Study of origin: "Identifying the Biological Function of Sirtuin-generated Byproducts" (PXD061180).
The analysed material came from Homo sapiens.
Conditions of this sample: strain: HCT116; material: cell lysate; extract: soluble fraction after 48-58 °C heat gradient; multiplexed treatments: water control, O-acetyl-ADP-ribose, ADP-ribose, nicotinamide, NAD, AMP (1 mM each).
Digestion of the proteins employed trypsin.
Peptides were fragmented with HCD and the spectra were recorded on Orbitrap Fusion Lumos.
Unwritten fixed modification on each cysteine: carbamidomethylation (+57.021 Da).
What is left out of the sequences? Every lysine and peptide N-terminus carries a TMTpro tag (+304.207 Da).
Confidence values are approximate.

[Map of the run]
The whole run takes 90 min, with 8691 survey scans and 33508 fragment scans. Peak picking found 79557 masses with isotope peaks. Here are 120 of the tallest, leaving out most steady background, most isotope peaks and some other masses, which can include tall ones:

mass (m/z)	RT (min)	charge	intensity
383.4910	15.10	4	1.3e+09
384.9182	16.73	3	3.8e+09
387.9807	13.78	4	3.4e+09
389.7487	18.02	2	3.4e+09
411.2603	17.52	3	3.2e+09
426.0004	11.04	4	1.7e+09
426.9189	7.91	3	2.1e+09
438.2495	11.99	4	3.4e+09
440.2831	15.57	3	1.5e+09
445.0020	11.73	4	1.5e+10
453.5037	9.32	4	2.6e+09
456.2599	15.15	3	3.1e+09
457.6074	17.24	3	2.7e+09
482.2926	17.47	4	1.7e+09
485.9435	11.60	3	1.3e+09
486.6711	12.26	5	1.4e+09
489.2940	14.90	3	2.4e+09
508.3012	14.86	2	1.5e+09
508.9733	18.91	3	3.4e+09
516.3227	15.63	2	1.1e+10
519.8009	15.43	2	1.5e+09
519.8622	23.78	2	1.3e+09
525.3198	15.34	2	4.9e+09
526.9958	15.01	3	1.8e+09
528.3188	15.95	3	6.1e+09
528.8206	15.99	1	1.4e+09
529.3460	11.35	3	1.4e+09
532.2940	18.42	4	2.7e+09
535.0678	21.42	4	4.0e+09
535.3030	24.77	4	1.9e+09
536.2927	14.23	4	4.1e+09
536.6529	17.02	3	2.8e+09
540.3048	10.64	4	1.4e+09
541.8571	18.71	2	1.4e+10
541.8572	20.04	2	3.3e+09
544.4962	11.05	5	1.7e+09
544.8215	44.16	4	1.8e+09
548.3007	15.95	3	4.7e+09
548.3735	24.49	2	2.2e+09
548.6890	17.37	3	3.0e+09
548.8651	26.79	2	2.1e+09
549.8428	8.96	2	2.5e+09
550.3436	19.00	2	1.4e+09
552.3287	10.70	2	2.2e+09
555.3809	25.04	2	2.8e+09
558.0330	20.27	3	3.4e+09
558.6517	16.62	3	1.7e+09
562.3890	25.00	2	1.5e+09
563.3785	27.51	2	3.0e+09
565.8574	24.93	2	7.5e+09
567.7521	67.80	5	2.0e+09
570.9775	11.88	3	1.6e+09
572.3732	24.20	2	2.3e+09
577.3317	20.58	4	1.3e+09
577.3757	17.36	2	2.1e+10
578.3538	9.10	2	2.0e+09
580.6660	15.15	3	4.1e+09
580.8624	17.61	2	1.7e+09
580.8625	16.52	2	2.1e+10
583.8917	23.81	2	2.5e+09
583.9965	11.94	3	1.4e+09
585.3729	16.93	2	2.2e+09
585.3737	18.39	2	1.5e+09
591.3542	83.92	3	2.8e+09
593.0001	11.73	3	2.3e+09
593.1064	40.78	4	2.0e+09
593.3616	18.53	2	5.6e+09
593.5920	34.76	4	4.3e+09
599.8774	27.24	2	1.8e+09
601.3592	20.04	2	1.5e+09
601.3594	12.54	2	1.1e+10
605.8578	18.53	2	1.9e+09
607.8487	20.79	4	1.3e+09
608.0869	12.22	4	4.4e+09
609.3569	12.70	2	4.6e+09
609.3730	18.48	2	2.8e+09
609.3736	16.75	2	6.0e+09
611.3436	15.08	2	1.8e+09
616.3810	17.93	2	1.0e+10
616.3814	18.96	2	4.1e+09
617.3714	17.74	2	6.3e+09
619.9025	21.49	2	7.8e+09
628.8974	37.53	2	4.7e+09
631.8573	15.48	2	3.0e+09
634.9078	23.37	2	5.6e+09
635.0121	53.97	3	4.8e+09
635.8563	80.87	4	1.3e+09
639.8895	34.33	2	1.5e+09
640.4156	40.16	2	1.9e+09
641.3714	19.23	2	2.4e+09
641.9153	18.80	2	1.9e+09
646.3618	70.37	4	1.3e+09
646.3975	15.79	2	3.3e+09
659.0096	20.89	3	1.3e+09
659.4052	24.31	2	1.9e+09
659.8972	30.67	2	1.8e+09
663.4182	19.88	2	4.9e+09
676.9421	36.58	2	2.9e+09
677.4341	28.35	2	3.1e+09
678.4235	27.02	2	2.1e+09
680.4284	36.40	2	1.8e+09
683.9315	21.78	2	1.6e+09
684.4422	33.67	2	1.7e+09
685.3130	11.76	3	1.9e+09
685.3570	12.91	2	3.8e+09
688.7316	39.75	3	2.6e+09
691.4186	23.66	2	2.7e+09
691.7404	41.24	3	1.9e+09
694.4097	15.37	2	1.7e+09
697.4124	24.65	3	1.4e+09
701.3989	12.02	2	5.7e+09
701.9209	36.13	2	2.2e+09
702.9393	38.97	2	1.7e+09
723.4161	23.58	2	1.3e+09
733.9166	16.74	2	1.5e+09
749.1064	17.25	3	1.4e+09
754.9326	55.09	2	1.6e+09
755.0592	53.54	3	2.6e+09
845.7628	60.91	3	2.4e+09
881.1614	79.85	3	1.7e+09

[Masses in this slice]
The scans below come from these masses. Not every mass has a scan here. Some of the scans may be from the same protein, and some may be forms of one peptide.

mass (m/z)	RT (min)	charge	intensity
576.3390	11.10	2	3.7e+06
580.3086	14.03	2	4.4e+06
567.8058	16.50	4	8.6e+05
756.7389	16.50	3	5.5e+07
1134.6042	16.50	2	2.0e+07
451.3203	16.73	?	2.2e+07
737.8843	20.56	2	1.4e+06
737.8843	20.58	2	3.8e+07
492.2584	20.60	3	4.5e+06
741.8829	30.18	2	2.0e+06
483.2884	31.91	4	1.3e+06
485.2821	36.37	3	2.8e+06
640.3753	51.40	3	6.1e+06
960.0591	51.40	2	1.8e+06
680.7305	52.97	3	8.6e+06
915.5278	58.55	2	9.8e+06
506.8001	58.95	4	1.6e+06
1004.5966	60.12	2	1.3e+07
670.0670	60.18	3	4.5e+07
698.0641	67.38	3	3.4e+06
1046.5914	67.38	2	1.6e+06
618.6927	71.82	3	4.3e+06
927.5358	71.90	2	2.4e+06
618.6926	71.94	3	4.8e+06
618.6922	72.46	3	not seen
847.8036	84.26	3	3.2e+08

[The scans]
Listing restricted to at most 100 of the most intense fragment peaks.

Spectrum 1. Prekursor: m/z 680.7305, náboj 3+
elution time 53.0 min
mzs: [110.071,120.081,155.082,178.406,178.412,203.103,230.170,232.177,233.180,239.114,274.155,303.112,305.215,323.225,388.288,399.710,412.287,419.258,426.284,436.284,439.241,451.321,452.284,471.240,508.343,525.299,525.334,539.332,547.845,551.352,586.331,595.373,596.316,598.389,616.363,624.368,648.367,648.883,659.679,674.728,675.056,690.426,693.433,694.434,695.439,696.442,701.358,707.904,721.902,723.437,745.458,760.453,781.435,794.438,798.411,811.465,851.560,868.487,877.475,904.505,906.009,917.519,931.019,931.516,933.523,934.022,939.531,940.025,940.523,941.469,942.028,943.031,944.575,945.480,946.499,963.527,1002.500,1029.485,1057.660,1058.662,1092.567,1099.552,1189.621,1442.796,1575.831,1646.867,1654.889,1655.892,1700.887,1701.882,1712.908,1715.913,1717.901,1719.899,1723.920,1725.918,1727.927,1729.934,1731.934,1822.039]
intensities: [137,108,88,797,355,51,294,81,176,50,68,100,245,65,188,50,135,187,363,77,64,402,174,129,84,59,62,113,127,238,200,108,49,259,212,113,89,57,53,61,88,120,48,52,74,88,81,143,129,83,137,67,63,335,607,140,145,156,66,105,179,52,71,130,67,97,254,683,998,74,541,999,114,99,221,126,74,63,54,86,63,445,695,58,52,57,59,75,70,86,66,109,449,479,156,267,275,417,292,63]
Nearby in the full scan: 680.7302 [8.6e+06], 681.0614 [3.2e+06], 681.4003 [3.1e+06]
Candidates:
1. NKPEW[+31.9898]FFK - 90%
Source protein: Glutathione S-transferase omega-1 (GSTO1, P78417)
Annotated peaks: 451.32 -> y1, 598.39 -> y2, 745.46 -> y3, 963.53 -> y4, 1092.57 -> y5, 1189.62 -> y6, 811.47 -> y7(2+), 419.26 -> b1, 851.56 -> b2, 426.28 -> b2(2+), 539.33 -> b4(2+), 648.37 -> b5(2+), 1442.80 -> b6, 721.90 -> b6(2+), 946.50 -> y4-17, 674.73 -> precursor-18(3+), 675.06 -> precursor-17(3+), 120.08 -> immonium F, 305.22 -> intact tag

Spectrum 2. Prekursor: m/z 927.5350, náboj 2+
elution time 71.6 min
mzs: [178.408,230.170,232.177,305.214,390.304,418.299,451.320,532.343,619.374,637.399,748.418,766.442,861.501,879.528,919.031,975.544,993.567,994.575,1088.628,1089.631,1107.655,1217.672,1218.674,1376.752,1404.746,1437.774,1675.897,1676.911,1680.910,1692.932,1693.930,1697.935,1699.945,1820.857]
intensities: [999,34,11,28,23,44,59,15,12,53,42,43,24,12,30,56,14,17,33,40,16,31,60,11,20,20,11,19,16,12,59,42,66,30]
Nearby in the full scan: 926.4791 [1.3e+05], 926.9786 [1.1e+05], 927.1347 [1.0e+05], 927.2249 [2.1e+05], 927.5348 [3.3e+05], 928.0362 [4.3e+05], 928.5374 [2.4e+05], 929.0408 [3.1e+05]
Candidates:
1. LNSELNIEWK - 99%
Source protein: Hepatocyte growth factor receptor (MET, P08581)
Annotated peaks: 451.32 -> y1, 637.40 -> y2, 766.44 -> y3, 879.53 -> y4, 993.57 -> y5, 418.30 -> b1, 532.34 -> b2, 619.37 -> b3, 748.42 -> b4, 861.50 -> b5, 975.54 -> b6, 1088.63 -> b7, 1217.67 -> b8, 1089.63 -> y6-17, 1218.67 -> y7-17, 390.30 -> a1, 305.21 -> intact tag, 994.58 -> y5 M+1

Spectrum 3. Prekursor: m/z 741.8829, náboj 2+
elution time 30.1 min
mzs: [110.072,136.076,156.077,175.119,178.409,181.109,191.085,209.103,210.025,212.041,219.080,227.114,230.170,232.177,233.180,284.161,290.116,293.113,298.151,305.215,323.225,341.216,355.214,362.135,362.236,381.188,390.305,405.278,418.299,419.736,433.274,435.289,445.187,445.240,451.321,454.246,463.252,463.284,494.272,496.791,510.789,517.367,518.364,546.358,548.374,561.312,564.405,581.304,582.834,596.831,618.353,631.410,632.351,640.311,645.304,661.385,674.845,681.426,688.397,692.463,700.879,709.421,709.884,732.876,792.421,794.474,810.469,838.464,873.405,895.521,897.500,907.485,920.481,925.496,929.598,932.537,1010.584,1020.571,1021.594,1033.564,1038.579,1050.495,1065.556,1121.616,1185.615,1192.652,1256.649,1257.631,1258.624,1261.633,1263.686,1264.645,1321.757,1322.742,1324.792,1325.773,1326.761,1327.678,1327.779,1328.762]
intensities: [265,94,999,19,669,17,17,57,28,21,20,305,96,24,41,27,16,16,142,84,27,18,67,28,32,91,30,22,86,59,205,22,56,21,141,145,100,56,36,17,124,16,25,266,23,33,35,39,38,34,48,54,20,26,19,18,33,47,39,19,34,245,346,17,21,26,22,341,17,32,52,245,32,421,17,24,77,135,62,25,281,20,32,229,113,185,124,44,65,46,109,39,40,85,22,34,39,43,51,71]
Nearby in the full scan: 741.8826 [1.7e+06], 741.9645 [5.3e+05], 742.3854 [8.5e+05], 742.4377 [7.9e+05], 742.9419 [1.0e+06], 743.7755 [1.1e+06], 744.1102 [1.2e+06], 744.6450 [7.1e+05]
Candidates:
1. QLYESLM[+15.9949]AAH - 99%
Source protein: Protein MIX23 (MIX23, Q4VC31)
Annotated peaks: 156.08 -> y1, 227.11 -> y2, 298.15 -> y3, 445.19 -> y4, 645.30 -> y6, 1050.50 -> y9, 433.27 -> b1, 546.36 -> b2, 709.42 -> b3, 838.46 -> b4, 925.50 -> b5, 1038.58 -> b6, 1185.62 -> b7, 1256.65 -> b8, 1327.68 -> b9, 209.10 -> y2-18, 381.19 -> y4-64, 494.27 -> y5-64, 581.30 -> y6-64, 873.41 -> y8-64, 907.49 -> b5-18, 1020.57 -> b6-18, 1121.62 -> b7-64, 1192.65 -> b8-64, 1263.69 -> b9-64, 405.28 -> a1, 518.36 -> a2, 681.43 -> a3, 810.47 -> a4, 897.50 -> a5, 1010.58 -> a6, 709.88 -> precursor-64(2+), 732.88 -> precursor-18(2+), 191.09 -> internal M[+15.9949]A-28, 219.08 -> internal M[+15.9949]A, 290.12 -> internal M[+15.9949]AA, 293.11 -> internal YE, 110.07 -> immonium H, 136.08 -> immonium Y, 305.22 -> intact tag

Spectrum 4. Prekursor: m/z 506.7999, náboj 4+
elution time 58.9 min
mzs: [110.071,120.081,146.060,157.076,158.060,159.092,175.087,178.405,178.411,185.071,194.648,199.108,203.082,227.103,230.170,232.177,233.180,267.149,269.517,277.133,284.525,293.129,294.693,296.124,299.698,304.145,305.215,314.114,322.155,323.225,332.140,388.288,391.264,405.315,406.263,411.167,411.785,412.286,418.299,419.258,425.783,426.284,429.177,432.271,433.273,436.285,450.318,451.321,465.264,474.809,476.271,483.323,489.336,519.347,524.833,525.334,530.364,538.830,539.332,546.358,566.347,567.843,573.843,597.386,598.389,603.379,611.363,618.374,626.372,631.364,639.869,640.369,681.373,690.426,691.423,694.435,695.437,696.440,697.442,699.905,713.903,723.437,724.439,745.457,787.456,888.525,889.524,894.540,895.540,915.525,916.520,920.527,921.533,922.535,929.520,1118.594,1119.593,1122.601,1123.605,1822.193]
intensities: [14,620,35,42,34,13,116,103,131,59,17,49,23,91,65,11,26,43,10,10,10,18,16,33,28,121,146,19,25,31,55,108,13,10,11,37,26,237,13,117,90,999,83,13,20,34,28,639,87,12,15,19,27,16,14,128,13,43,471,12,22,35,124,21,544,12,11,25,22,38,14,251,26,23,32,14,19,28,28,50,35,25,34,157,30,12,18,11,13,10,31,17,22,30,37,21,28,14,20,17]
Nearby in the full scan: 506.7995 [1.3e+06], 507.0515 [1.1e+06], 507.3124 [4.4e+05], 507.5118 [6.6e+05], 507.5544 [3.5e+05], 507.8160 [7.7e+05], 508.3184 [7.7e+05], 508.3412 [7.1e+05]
Against scan 1, this peptide measures about 16.00 Da lighter. Shared peaks include that scan's b1, b2(2+), b4(2+), y1, y2 and y3. Shifted by that mass, divided by the ion's charge: scan 1's b5(2+) to 640.37, b6(2+) to 713.90.
Candidates:
1. NKPEW[+15.9949]FFK - 90%
Source protein: Glutathione S-transferase omega-1 (GSTO1, P78417)
Annotated peaks: 451.32 -> y1, 598.39 -> y2, 299.70 -> y2(2+), 745.46 -> y3, 419.26 -> b1, 426.28 -> b2(2+), 474.81 -> b3(2+), 539.33 -> b4(2+), 640.37 -> b5(2+), 713.90 -> b6(2+), 929.52 -> y4-18, 631.36 -> b5-18(2+), 391.26 -> a1, 199.11 -> internal PE-28, 227.10 -> internal PE, 411.17 -> internal PEW[+15.9949]-18, 429.18 -> internal PEW[+15.9949], 530.36 -> internal KP, 120.08 -> immonium F, 159.09 -> immonium W, 305.22 -> intact tag

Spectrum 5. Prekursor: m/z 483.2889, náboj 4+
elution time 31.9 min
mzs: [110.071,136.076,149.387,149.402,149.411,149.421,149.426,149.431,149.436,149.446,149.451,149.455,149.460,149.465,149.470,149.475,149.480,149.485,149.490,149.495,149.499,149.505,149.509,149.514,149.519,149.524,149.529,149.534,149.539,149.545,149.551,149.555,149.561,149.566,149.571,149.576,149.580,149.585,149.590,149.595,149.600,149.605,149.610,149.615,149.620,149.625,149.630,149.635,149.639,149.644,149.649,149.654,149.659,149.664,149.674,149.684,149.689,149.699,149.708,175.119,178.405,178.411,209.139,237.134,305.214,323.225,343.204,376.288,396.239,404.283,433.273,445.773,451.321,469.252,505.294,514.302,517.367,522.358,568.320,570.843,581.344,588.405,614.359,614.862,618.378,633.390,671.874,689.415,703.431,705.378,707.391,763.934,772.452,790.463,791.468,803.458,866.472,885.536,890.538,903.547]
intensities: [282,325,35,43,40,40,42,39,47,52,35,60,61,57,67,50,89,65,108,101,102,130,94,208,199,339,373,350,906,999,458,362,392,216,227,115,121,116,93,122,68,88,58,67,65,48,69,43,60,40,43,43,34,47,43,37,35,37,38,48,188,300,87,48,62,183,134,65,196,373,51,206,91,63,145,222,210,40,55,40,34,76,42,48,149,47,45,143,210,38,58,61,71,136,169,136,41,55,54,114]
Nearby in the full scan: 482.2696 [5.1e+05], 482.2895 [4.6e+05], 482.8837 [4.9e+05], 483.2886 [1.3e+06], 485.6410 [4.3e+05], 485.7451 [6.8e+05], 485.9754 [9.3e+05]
Candidates: no peptide assigned

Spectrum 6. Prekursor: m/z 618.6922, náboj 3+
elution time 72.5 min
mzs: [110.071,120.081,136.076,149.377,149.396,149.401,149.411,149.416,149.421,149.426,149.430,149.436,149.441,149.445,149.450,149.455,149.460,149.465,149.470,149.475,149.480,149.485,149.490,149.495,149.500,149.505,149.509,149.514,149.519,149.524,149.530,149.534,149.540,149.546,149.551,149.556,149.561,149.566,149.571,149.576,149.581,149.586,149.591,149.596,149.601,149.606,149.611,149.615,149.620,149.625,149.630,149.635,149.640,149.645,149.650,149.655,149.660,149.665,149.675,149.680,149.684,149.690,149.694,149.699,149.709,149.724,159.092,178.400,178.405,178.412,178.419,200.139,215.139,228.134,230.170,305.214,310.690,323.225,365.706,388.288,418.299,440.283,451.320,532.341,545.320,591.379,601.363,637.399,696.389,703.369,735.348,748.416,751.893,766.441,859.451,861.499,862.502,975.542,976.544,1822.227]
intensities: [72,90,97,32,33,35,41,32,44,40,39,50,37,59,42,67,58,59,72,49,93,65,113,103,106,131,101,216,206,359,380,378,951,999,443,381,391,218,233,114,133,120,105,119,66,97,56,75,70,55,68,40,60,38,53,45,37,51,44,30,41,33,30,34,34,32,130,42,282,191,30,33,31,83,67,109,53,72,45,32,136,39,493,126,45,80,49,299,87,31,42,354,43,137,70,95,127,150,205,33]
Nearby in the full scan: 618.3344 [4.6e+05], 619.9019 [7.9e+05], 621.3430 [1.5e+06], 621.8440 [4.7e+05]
Same neutral mass as scan 2, at another charge. Shared peaks include scan 2's b1, b2, b4, b5, b6, y1, y2 and y3.
Candidates:
1. LNSELNIEWK - 99%
Source protein: Hepatocyte growth factor receptor (MET, P08581)
Annotated peaks: 451.32 -> y1, 637.40 -> y2, 766.44 -> y3, 418.30 -> b1, 532.34 -> b2, 748.42 -> b4, 861.50 -> b5, 975.54 -> b6, 310.69 -> y2-17(2+), 862.50 -> y4-17, 976.54 -> y5-17, 545.32 -> y6-17(2+), 601.36 -> b3-18, 591.38 -> a3, 159.09 -> immonium W, 305.21 -> intact tag

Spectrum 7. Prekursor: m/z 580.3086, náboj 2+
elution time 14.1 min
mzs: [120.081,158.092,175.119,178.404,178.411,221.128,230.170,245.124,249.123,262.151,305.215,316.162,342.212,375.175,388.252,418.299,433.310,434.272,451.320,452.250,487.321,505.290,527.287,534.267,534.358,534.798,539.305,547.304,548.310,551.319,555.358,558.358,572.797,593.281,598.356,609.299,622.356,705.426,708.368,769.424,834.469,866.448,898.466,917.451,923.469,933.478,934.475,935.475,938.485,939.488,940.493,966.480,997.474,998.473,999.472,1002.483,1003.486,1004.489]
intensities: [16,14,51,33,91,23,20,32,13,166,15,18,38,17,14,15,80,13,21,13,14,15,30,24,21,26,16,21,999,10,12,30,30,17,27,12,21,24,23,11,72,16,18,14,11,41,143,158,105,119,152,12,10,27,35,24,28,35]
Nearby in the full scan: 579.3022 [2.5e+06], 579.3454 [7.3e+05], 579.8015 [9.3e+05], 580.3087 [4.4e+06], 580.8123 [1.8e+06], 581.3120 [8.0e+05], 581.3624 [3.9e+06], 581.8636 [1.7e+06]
Candidates:
1. M[+15.9949]VAFESR - 85%
2. another sequence or form - 15%
Source protein: RNA-binding protein 12 (RBM12, Q9NTZ6)
Annotated peaks: 175.12 -> y1, 262.15 -> y2, 609.30 -> y5, 708.37 -> y6, 452.25 -> b1, 551.32 -> b2, 622.36 -> b3, 769.42 -> b4, 898.47 -> b5, 158.09 -> y1-17, 245.12 -> y2-17, 487.32 -> b2-64, 558.36 -> b3-64, 705.43 -> b4-64, 834.47 -> b5-64, 548.31 -> precursor-64(2+), 120.08 -> immonium F, 305.22 -> intact tag

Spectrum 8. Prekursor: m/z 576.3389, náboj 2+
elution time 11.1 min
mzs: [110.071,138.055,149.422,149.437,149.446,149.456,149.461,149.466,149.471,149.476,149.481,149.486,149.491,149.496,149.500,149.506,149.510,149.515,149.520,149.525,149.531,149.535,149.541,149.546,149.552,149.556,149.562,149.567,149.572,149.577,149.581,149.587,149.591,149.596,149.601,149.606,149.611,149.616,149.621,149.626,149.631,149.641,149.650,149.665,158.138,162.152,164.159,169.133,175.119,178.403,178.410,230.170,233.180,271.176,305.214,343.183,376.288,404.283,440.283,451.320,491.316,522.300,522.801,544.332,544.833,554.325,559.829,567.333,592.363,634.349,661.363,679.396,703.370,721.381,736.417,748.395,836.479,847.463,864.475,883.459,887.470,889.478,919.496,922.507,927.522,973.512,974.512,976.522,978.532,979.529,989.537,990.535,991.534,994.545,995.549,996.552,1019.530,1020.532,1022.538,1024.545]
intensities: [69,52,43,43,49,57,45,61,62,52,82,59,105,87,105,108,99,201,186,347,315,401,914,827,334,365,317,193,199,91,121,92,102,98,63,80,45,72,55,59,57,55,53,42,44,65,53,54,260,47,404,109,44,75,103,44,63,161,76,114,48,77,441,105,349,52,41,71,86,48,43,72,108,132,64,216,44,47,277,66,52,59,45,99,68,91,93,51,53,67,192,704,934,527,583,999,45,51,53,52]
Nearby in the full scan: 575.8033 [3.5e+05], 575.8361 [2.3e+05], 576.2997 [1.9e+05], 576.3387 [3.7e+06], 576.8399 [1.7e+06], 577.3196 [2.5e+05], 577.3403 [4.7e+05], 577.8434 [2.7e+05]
Candidates:
1. VSTSGQIR - 90%
Source protein: Diacylglycerol kinase eta (DGKH, Q86XP1) (or a close relative)
Annotated peaks: 175.12 -> y1, 661.36 -> y6, 748.40 -> y7, 404.28 -> b1, 491.32 -> b2, 592.36 -> b3, 679.40 -> b4, 736.42 -> b5, 864.48 -> b6, 271.18 -> y2-17, 376.29 -> a1, 836.48 -> a6, 567.33 -> precursor-18(2+), 305.21 -> intact tag

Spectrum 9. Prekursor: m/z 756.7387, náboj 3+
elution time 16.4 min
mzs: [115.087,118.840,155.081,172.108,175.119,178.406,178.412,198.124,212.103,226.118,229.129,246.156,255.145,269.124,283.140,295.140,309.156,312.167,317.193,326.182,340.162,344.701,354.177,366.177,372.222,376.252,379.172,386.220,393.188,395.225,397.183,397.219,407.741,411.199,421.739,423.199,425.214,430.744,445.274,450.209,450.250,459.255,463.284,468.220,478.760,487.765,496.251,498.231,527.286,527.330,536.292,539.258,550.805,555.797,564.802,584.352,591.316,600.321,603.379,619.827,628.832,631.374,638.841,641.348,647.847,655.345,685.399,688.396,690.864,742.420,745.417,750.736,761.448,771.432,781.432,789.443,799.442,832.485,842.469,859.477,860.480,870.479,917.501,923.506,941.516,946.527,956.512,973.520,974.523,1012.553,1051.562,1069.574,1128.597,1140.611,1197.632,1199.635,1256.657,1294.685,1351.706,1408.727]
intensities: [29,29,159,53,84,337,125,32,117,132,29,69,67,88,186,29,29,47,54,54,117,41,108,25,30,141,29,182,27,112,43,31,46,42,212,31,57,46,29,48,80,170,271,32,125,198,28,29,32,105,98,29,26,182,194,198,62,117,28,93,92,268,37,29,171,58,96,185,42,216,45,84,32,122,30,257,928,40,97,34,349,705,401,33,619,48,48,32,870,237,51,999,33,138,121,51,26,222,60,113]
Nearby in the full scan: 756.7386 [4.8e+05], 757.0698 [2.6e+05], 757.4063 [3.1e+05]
Candidates:
1. ASPAGTAGGPGAGAAAGGTGPLAAR - 99%
Source protein: Transcription initiation factor TFIID subunit 10 (TAF10, Q12962)
Annotated peaks: 175.12 -> y1, 246.16 -> y2, 317.19 -> y3, 527.33 -> y5, 584.35 -> y6, 685.40 -> y7, 742.42 -> y8, 799.44 -> y9, 870.48 -> y10, 941.52 -> y11, 1012.55 -> y12, 1069.57 -> y13, 1140.61 -> y14, 1197.63 -> y15, 1294.69 -> y16, 647.85 -> y16(2+), 1351.71 -> y17, 1408.73 -> y18, 376.25 -> b1, 463.28 -> b2, 631.37 -> b4, 688.40 -> b5, 789.44 -> b6, 860.48 -> b7, 917.50 -> b8, 974.52 -> b9, 1128.60 -> b11, 1199.64 -> b12, 1256.66 -> b13, 229.13 -> y2-17, 781.43 -> y9-18, 923.51 -> y11-18, 1051.56 -> y13-18, 638.84 -> y16-18(2+), 445.27 -> b2-18, 771.43 -> b6-18, 842.47 -> b7-18, 956.51 -> b9-18, 603.38 -> a4, 761.45 -> a6, 832.49 -> a7, 946.53 -> a9, 750.74 -> precursor-18(3+), 155.08 -> internal GP, 212.10 -> internal GGP, 226.12 -> internal PAG, 269.12 -> internal GGPG, 283.14 -> internal AGGP, 354.18 -> internal PGAGA, 425.21 -> internal PGAGAA

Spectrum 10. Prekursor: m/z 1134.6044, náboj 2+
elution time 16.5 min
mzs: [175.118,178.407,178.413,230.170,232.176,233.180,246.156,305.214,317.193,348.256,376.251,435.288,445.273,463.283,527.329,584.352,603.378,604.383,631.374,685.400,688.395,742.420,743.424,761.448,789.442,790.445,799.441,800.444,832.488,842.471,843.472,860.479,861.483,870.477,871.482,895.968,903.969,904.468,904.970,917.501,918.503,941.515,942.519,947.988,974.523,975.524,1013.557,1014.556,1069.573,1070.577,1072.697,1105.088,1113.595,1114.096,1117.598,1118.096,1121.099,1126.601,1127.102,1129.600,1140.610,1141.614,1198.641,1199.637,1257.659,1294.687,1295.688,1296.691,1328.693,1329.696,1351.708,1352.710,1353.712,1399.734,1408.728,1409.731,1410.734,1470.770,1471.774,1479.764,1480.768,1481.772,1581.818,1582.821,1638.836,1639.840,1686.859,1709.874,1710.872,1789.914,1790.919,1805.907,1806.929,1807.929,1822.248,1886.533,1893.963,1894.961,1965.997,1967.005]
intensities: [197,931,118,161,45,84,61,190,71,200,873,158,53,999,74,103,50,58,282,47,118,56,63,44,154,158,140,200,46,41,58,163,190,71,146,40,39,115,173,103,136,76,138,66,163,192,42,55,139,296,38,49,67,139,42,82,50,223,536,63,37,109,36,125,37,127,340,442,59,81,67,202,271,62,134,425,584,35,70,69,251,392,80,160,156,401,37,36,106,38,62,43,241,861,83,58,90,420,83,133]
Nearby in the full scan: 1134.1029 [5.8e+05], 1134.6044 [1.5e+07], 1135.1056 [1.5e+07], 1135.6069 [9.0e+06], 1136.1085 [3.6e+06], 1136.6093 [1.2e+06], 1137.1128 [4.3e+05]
The same neutral mass as scan 9, at another charge and at about the same time. Shared peaks include scan 9's y9, y10, y11, y13, y14, y16, y17 and y18.
Candidates:
1. ASPAGTAGGPGAGAAAGGTGPLAAR - 99%
Source protein: Transcription initiation factor TFIID subunit 10 (TAF10, Q12962)
Annotated peaks: 175.12 -> y1, 246.16 -> y2, 317.19 -> y3, 527.33 -> y5, 584.35 -> y6, 685.40 -> y7, 742.42 -> y8, 799.44 -> y9, 870.48 -> y10, 941.52 -> y11, 1069.57 -> y13, 1140.61 -> y14, 1294.69 -> y16, 1351.71 -> y17, 1408.73 -> y18, 1479.76 -> y19, 376.25 -> b1, 463.28 -> b2, 631.37 -> b4, 688.40 -> b5, 789.44 -> b6, 860.48 -> b7, 917.50 -> b8, 974.52 -> b9, 1199.64 -> b12, 445.27 -> b2-18, 842.47 -> b7-18, 348.26 -> a1, 435.29 -> a2, 603.38 -> a4, 761.45 -> a6, 832.49 -> a7, 305.21 -> intact tag, 790.45 -> b6 M+1, 975.52 -> b9 M+1

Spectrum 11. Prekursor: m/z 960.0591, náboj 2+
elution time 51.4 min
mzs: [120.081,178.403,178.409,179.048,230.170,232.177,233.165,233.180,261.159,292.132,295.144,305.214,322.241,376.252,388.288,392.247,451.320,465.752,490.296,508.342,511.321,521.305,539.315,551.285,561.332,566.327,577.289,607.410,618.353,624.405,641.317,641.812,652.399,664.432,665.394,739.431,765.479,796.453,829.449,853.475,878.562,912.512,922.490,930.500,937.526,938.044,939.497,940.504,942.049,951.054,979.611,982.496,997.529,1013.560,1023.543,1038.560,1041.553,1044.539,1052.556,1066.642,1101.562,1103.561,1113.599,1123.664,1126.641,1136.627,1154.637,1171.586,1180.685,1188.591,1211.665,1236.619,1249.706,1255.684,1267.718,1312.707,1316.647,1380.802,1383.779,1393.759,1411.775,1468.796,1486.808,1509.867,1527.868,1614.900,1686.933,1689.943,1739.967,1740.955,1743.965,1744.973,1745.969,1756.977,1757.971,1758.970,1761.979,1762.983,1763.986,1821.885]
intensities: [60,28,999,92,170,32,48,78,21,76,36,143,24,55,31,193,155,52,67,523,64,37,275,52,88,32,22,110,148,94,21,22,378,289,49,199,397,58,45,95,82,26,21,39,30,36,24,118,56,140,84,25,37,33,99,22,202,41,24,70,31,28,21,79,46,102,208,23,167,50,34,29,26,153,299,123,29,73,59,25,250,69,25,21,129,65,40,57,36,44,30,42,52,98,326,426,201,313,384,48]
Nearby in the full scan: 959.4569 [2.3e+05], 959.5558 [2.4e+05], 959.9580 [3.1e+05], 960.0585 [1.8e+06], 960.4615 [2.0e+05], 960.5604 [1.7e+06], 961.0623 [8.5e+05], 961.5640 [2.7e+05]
Candidates:
1. SFISGGSTITGVGK - 99%
Source protein: Hepatocyte growth factor receptor (MET, P08581)
Annotated peaks: 451.32 -> y1, 508.34 -> y2, 607.41 -> y3, 664.43 -> y4, 765.48 -> y5, 878.56 -> y6, 979.61 -> y7, 1066.64 -> y8, 1123.66 -> y9, 1180.69 -> y10, 1267.72 -> y11, 1380.80 -> y12, 1527.87 -> y13, 392.25 -> b1, 539.32 -> b2, 652.40 -> b3, 739.43 -> b4, 796.45 -> b5, 853.48 -> b6, 940.50 -> b7, 1041.55 -> b8, 1154.64 -> b9, 1255.68 -> b10, 1312.71 -> b11, 1411.78 -> b12, 1468.80 -> b13, 1249.71 -> y11-18, 1509.87 -> y13-18, 521.31 -> b2-18, 922.49 -> b7-18, 1023.54 -> b8-18, 1136.63 -> b9-18, 1393.76 -> b12-18, 511.32 -> a2, 624.41 -> a3, 912.51 -> a7, 1013.56 -> a8, 1126.64 -> a9, 1383.78 -> a12, 951.05 -> precursor-18(2+), 233.17 -> internal FI-28, 261.16 -> internal FI, 120.08 -> immonium F, 305.21 -> intact tag

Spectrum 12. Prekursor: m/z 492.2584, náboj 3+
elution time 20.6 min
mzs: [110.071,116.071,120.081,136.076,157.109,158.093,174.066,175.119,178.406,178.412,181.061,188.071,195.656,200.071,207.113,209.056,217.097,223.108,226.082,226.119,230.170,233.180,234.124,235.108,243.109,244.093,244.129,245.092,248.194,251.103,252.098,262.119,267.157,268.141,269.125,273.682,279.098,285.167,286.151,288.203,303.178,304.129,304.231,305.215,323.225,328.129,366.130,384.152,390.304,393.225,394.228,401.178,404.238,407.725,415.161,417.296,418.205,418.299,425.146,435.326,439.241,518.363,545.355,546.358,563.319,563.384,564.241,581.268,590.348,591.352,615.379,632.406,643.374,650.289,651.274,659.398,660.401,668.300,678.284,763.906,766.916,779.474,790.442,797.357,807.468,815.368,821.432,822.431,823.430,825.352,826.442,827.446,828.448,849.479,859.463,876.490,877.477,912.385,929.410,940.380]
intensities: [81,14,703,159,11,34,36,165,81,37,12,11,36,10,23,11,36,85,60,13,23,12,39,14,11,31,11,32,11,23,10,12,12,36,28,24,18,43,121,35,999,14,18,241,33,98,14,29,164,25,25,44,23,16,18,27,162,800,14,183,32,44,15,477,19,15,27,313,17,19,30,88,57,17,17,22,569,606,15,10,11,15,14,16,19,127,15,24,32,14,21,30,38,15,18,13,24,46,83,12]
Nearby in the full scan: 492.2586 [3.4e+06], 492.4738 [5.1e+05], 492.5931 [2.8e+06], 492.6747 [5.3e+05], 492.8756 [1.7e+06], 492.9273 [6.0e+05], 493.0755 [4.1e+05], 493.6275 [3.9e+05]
Candidates:
1. LQNFSYDQR - 99%
Source protein: RNA-binding protein 12 (RBM12, Q9NTZ6)
Annotated peaks: 175.12 -> y1, 303.18 -> y2, 418.21 -> y3, 581.27 -> y4, 668.30 -> y5, 815.37 -> y6, 929.41 -> y7, 418.30 -> b1, 546.36 -> b2, 660.40 -> b3, 807.47 -> b4, 157.11 -> y1-18, 158.09 -> y1-17, 285.17 -> y2-18, 286.15 -> y2-17, 401.18 -> y3-17, 564.24 -> y4-17, 650.29 -> y5-18, 651.27 -> y5-17, 797.36 -> y6-18, 912.39 -> y7-17, 643.37 -> b3-17, 790.44 -> b4-17, 876.49 -> b5-18, 877.48 -> b5-17, 390.30 -> a1, 518.36 -> a2, 632.41 -> a3, 779.47 -> a4, 207.11 -> internal FS-28, 217.10 -> internal FS-18, 223.11 -> internal SY-28, 234.12 -> internal NF-28, 235.11 -> internal FS, 243.11 -> internal QN, 244.09 -> internal DQ, 251.10 -> internal SY, 262.12 -> internal NF, 279.10 -> internal YD, 366.13 -> internal SYD, 120.08 -> immonium F, 136.08 -> immonium Y, 305.22 -> intact tag

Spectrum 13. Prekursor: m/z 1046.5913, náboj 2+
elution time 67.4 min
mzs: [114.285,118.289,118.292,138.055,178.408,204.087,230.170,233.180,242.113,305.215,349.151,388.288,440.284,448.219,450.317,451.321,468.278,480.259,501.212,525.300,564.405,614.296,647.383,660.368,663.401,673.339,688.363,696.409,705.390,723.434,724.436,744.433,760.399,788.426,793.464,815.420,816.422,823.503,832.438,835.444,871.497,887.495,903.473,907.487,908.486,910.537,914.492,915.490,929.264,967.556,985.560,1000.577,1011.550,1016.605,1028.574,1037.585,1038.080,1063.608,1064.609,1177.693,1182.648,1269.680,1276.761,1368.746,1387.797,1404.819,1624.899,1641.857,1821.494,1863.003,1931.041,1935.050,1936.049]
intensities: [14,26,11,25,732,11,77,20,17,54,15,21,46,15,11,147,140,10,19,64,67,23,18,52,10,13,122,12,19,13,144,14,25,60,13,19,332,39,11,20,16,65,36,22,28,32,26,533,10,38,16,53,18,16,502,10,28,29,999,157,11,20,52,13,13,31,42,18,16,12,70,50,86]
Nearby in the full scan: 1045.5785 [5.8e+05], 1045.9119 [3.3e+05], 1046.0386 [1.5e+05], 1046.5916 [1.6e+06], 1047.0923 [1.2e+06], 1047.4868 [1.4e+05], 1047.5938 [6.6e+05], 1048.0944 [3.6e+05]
Candidates:
1. YGYQVIPGSVCLK - 99%
Source protein: RNA-binding protein 12 (RBM12, Q9NTZ6)
Annotated peaks: 451.32 -> y1, 564.41 -> y2, 724.44 -> y3, 823.50 -> y4, 910.54 -> y5, 967.56 -> y6, 1064.61 -> y7, 1177.69 -> y8, 1276.76 -> y9, 1404.82 -> y10, 1624.90 -> y12, 468.28 -> b1, 525.30 -> b2, 688.36 -> b3, 816.42 -> b4, 915.49 -> b5, 1028.57 -> b6, 1182.65 -> b8, 1269.68 -> b9, 1368.75 -> b10, 1641.86 -> b12, 1387.80 -> y10-17, 1011.55 -> b6-17, 440.28 -> a1, 660.37 -> a3, 788.43 -> a4, 887.50 -> a5, 1000.58 -> a6, 1037.59 -> precursor-18(2+), 1038.08 -> precursor-17(2+), 242.11 -> internal PGS, 349.15 -> internal GYQ, 448.22 -> internal GYQV, 501.21 -> internal PGSVC, 614.30 -> internal PGSVCL, 305.22 -> intact tag

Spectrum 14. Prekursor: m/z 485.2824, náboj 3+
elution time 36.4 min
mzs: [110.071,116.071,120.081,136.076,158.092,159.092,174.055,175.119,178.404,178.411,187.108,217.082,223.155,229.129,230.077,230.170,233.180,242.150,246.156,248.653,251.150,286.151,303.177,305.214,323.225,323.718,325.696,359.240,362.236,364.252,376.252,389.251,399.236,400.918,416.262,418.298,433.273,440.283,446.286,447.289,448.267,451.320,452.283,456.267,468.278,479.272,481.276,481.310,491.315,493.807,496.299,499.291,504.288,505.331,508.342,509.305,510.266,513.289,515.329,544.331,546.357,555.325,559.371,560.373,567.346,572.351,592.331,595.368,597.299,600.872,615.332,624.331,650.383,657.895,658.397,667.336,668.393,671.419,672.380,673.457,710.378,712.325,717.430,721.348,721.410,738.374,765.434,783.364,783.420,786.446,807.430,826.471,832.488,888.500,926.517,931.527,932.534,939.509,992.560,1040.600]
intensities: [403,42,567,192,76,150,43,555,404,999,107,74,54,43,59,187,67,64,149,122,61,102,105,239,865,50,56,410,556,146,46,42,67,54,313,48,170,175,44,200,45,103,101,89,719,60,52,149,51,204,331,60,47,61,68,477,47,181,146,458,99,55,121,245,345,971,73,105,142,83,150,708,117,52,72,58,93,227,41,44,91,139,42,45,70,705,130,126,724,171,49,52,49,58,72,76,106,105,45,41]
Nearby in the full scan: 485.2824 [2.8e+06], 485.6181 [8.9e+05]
Candidates:
1. YVTDVGVLQR - 99%
Source protein: Cell division control protein 45 homolog (CDC45, O75419)
Annotated peaks: 175.12 -> y1, 303.18 -> y2, 416.26 -> y3, 515.33 -> y4, 572.35 -> y5, 671.42 -> y6, 786.45 -> y7, 468.28 -> b1, 567.35 -> b2, 668.39 -> b3, 783.42 -> b4, 939.51 -> b6, 158.09 -> y1-17, 286.15 -> y2-17, 399.24 -> y3-17, 555.33 -> y5-17, 650.38 -> b3-18, 440.28 -> a1, 136.08 -> immonium Y, 305.21 -> intact tag

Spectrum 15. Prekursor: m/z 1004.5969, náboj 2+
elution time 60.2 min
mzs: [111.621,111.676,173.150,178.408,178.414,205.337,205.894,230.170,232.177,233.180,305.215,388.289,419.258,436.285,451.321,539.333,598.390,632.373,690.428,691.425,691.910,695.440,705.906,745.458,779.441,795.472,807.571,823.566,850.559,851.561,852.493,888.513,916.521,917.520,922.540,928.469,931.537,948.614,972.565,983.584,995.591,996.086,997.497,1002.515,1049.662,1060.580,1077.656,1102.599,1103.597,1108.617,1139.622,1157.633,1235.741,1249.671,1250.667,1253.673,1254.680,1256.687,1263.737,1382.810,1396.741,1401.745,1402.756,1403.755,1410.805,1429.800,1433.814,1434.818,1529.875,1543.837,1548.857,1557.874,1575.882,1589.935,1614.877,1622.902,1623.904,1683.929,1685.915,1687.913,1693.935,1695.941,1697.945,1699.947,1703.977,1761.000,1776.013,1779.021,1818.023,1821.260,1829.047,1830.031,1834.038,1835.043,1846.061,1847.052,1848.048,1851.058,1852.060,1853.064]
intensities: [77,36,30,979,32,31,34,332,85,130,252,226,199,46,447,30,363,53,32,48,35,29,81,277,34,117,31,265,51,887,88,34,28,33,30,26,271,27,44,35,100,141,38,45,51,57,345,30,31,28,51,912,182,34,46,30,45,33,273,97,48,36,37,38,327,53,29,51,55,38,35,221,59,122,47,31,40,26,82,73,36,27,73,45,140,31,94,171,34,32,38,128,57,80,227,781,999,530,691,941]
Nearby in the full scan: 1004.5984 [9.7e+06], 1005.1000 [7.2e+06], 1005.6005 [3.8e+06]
Against scan 4, the neutral mass is about 15.99 Da lighter. Shared peaks include that scan's b1, b4(2+), y1, y2 and y3. Shifted by that mass, divided by the ion's charge: scan 4's b5(2+) to 632.37, b6(2+) to 705.91.
Candidates:
1. NKPEWFFK - 99%
Source protein: Glutathione S-transferase omega-1 (GSTO1, P78417)
Annotated peaks: 451.32 -> y1, 598.39 -> y2, 745.46 -> y3, 931.54 -> y4, 1060.58 -> y5, 1157.63 -> y6, 1589.94 -> y7, 795.47 -> y7(2+), 419.26 -> b1, 851.56 -> b2, 948.61 -> b3, 1077.66 -> b4, 539.33 -> b4(2+), 1263.74 -> b5, 632.37 -> b5(2+), 1410.81 -> b6, 705.91 -> b6(2+), 1557.87 -> b7, 779.44 -> b7(2+), 1139.62 -> y6-18, 823.57 -> a2, 1049.66 -> a4, 1235.74 -> a5, 1382.81 -> a6, 1529.88 -> a7, 995.59 -> precursor-18(2+), 996.09 -> precursor-17(2+), 305.22 -> intact tag

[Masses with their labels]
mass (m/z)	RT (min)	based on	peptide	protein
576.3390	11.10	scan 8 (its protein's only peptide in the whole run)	VSTSGQIR	DGKH (or a close relative) (rests on one peptide)
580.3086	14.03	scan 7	M[+15.9949]VAFESR	RBM12
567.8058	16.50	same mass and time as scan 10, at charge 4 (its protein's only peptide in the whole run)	ASPAGTAGGPGAGAAAGGTGPLAAR	TAF10 (rests on one peptide)
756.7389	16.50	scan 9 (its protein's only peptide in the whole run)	ASPAGTAGGPGAGAAAGGTGPLAAR	TAF10 (rests on one peptide)
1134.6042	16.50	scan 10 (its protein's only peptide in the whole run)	ASPAGTAGGPGAGAAAGGTGPLAAR	TAF10 (rests on one peptide)
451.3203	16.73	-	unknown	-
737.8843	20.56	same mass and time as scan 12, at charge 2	LQNFSYDQR	RBM12
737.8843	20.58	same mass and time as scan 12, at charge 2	LQNFSYDQR	RBM12
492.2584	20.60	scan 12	LQNFSYDQR	RBM12
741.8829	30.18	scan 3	QLYESLM[+15.9949]AAH	MIX23
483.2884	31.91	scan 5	unknown	-
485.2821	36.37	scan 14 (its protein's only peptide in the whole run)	YVTDVGVLQR	CDC45 (rests on one peptide)
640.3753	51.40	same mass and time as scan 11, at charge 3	SFISGGSTITGVGK	MET
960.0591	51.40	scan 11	SFISGGSTITGVGK	MET
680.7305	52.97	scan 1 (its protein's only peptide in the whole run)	NKPEW[+31.9898]FFK	GSTO1 (rests on one peptide)
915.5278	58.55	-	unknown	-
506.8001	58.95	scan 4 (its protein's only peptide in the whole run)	NKPEW[+15.9949]FFK	GSTO1 (rests on one peptide)
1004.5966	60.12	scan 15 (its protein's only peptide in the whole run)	NKPEWFFK	GSTO1 (rests on one peptide)
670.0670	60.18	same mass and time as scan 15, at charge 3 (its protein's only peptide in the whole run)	NKPEWFFK	GSTO1 (rests on one peptide)
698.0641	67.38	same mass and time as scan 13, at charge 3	YGYQVIPGSVCLK	RBM12
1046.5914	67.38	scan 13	YGYQVIPGSVCLK	RBM12
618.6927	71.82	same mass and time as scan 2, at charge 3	LNSELNIEWK	MET
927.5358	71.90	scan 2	LNSELNIEWK	MET
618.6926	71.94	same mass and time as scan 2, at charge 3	LNSELNIEWK	MET
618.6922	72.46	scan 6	LNSELNIEWK	MET
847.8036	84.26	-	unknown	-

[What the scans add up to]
- Scans 2, 6 and 11: 2 peptides of Hepatocyte growth factor receptor (MET, P08581). These scans cover residues 752-765 and 903-912 of its 1390 residues.
- Scans 7, 12 and 13: 3 peptides of RNA-binding protein 12 (RBM12, Q9NTZ6). These scans cover residues 521-529, 877-889 and 901-907 of its 932 residues.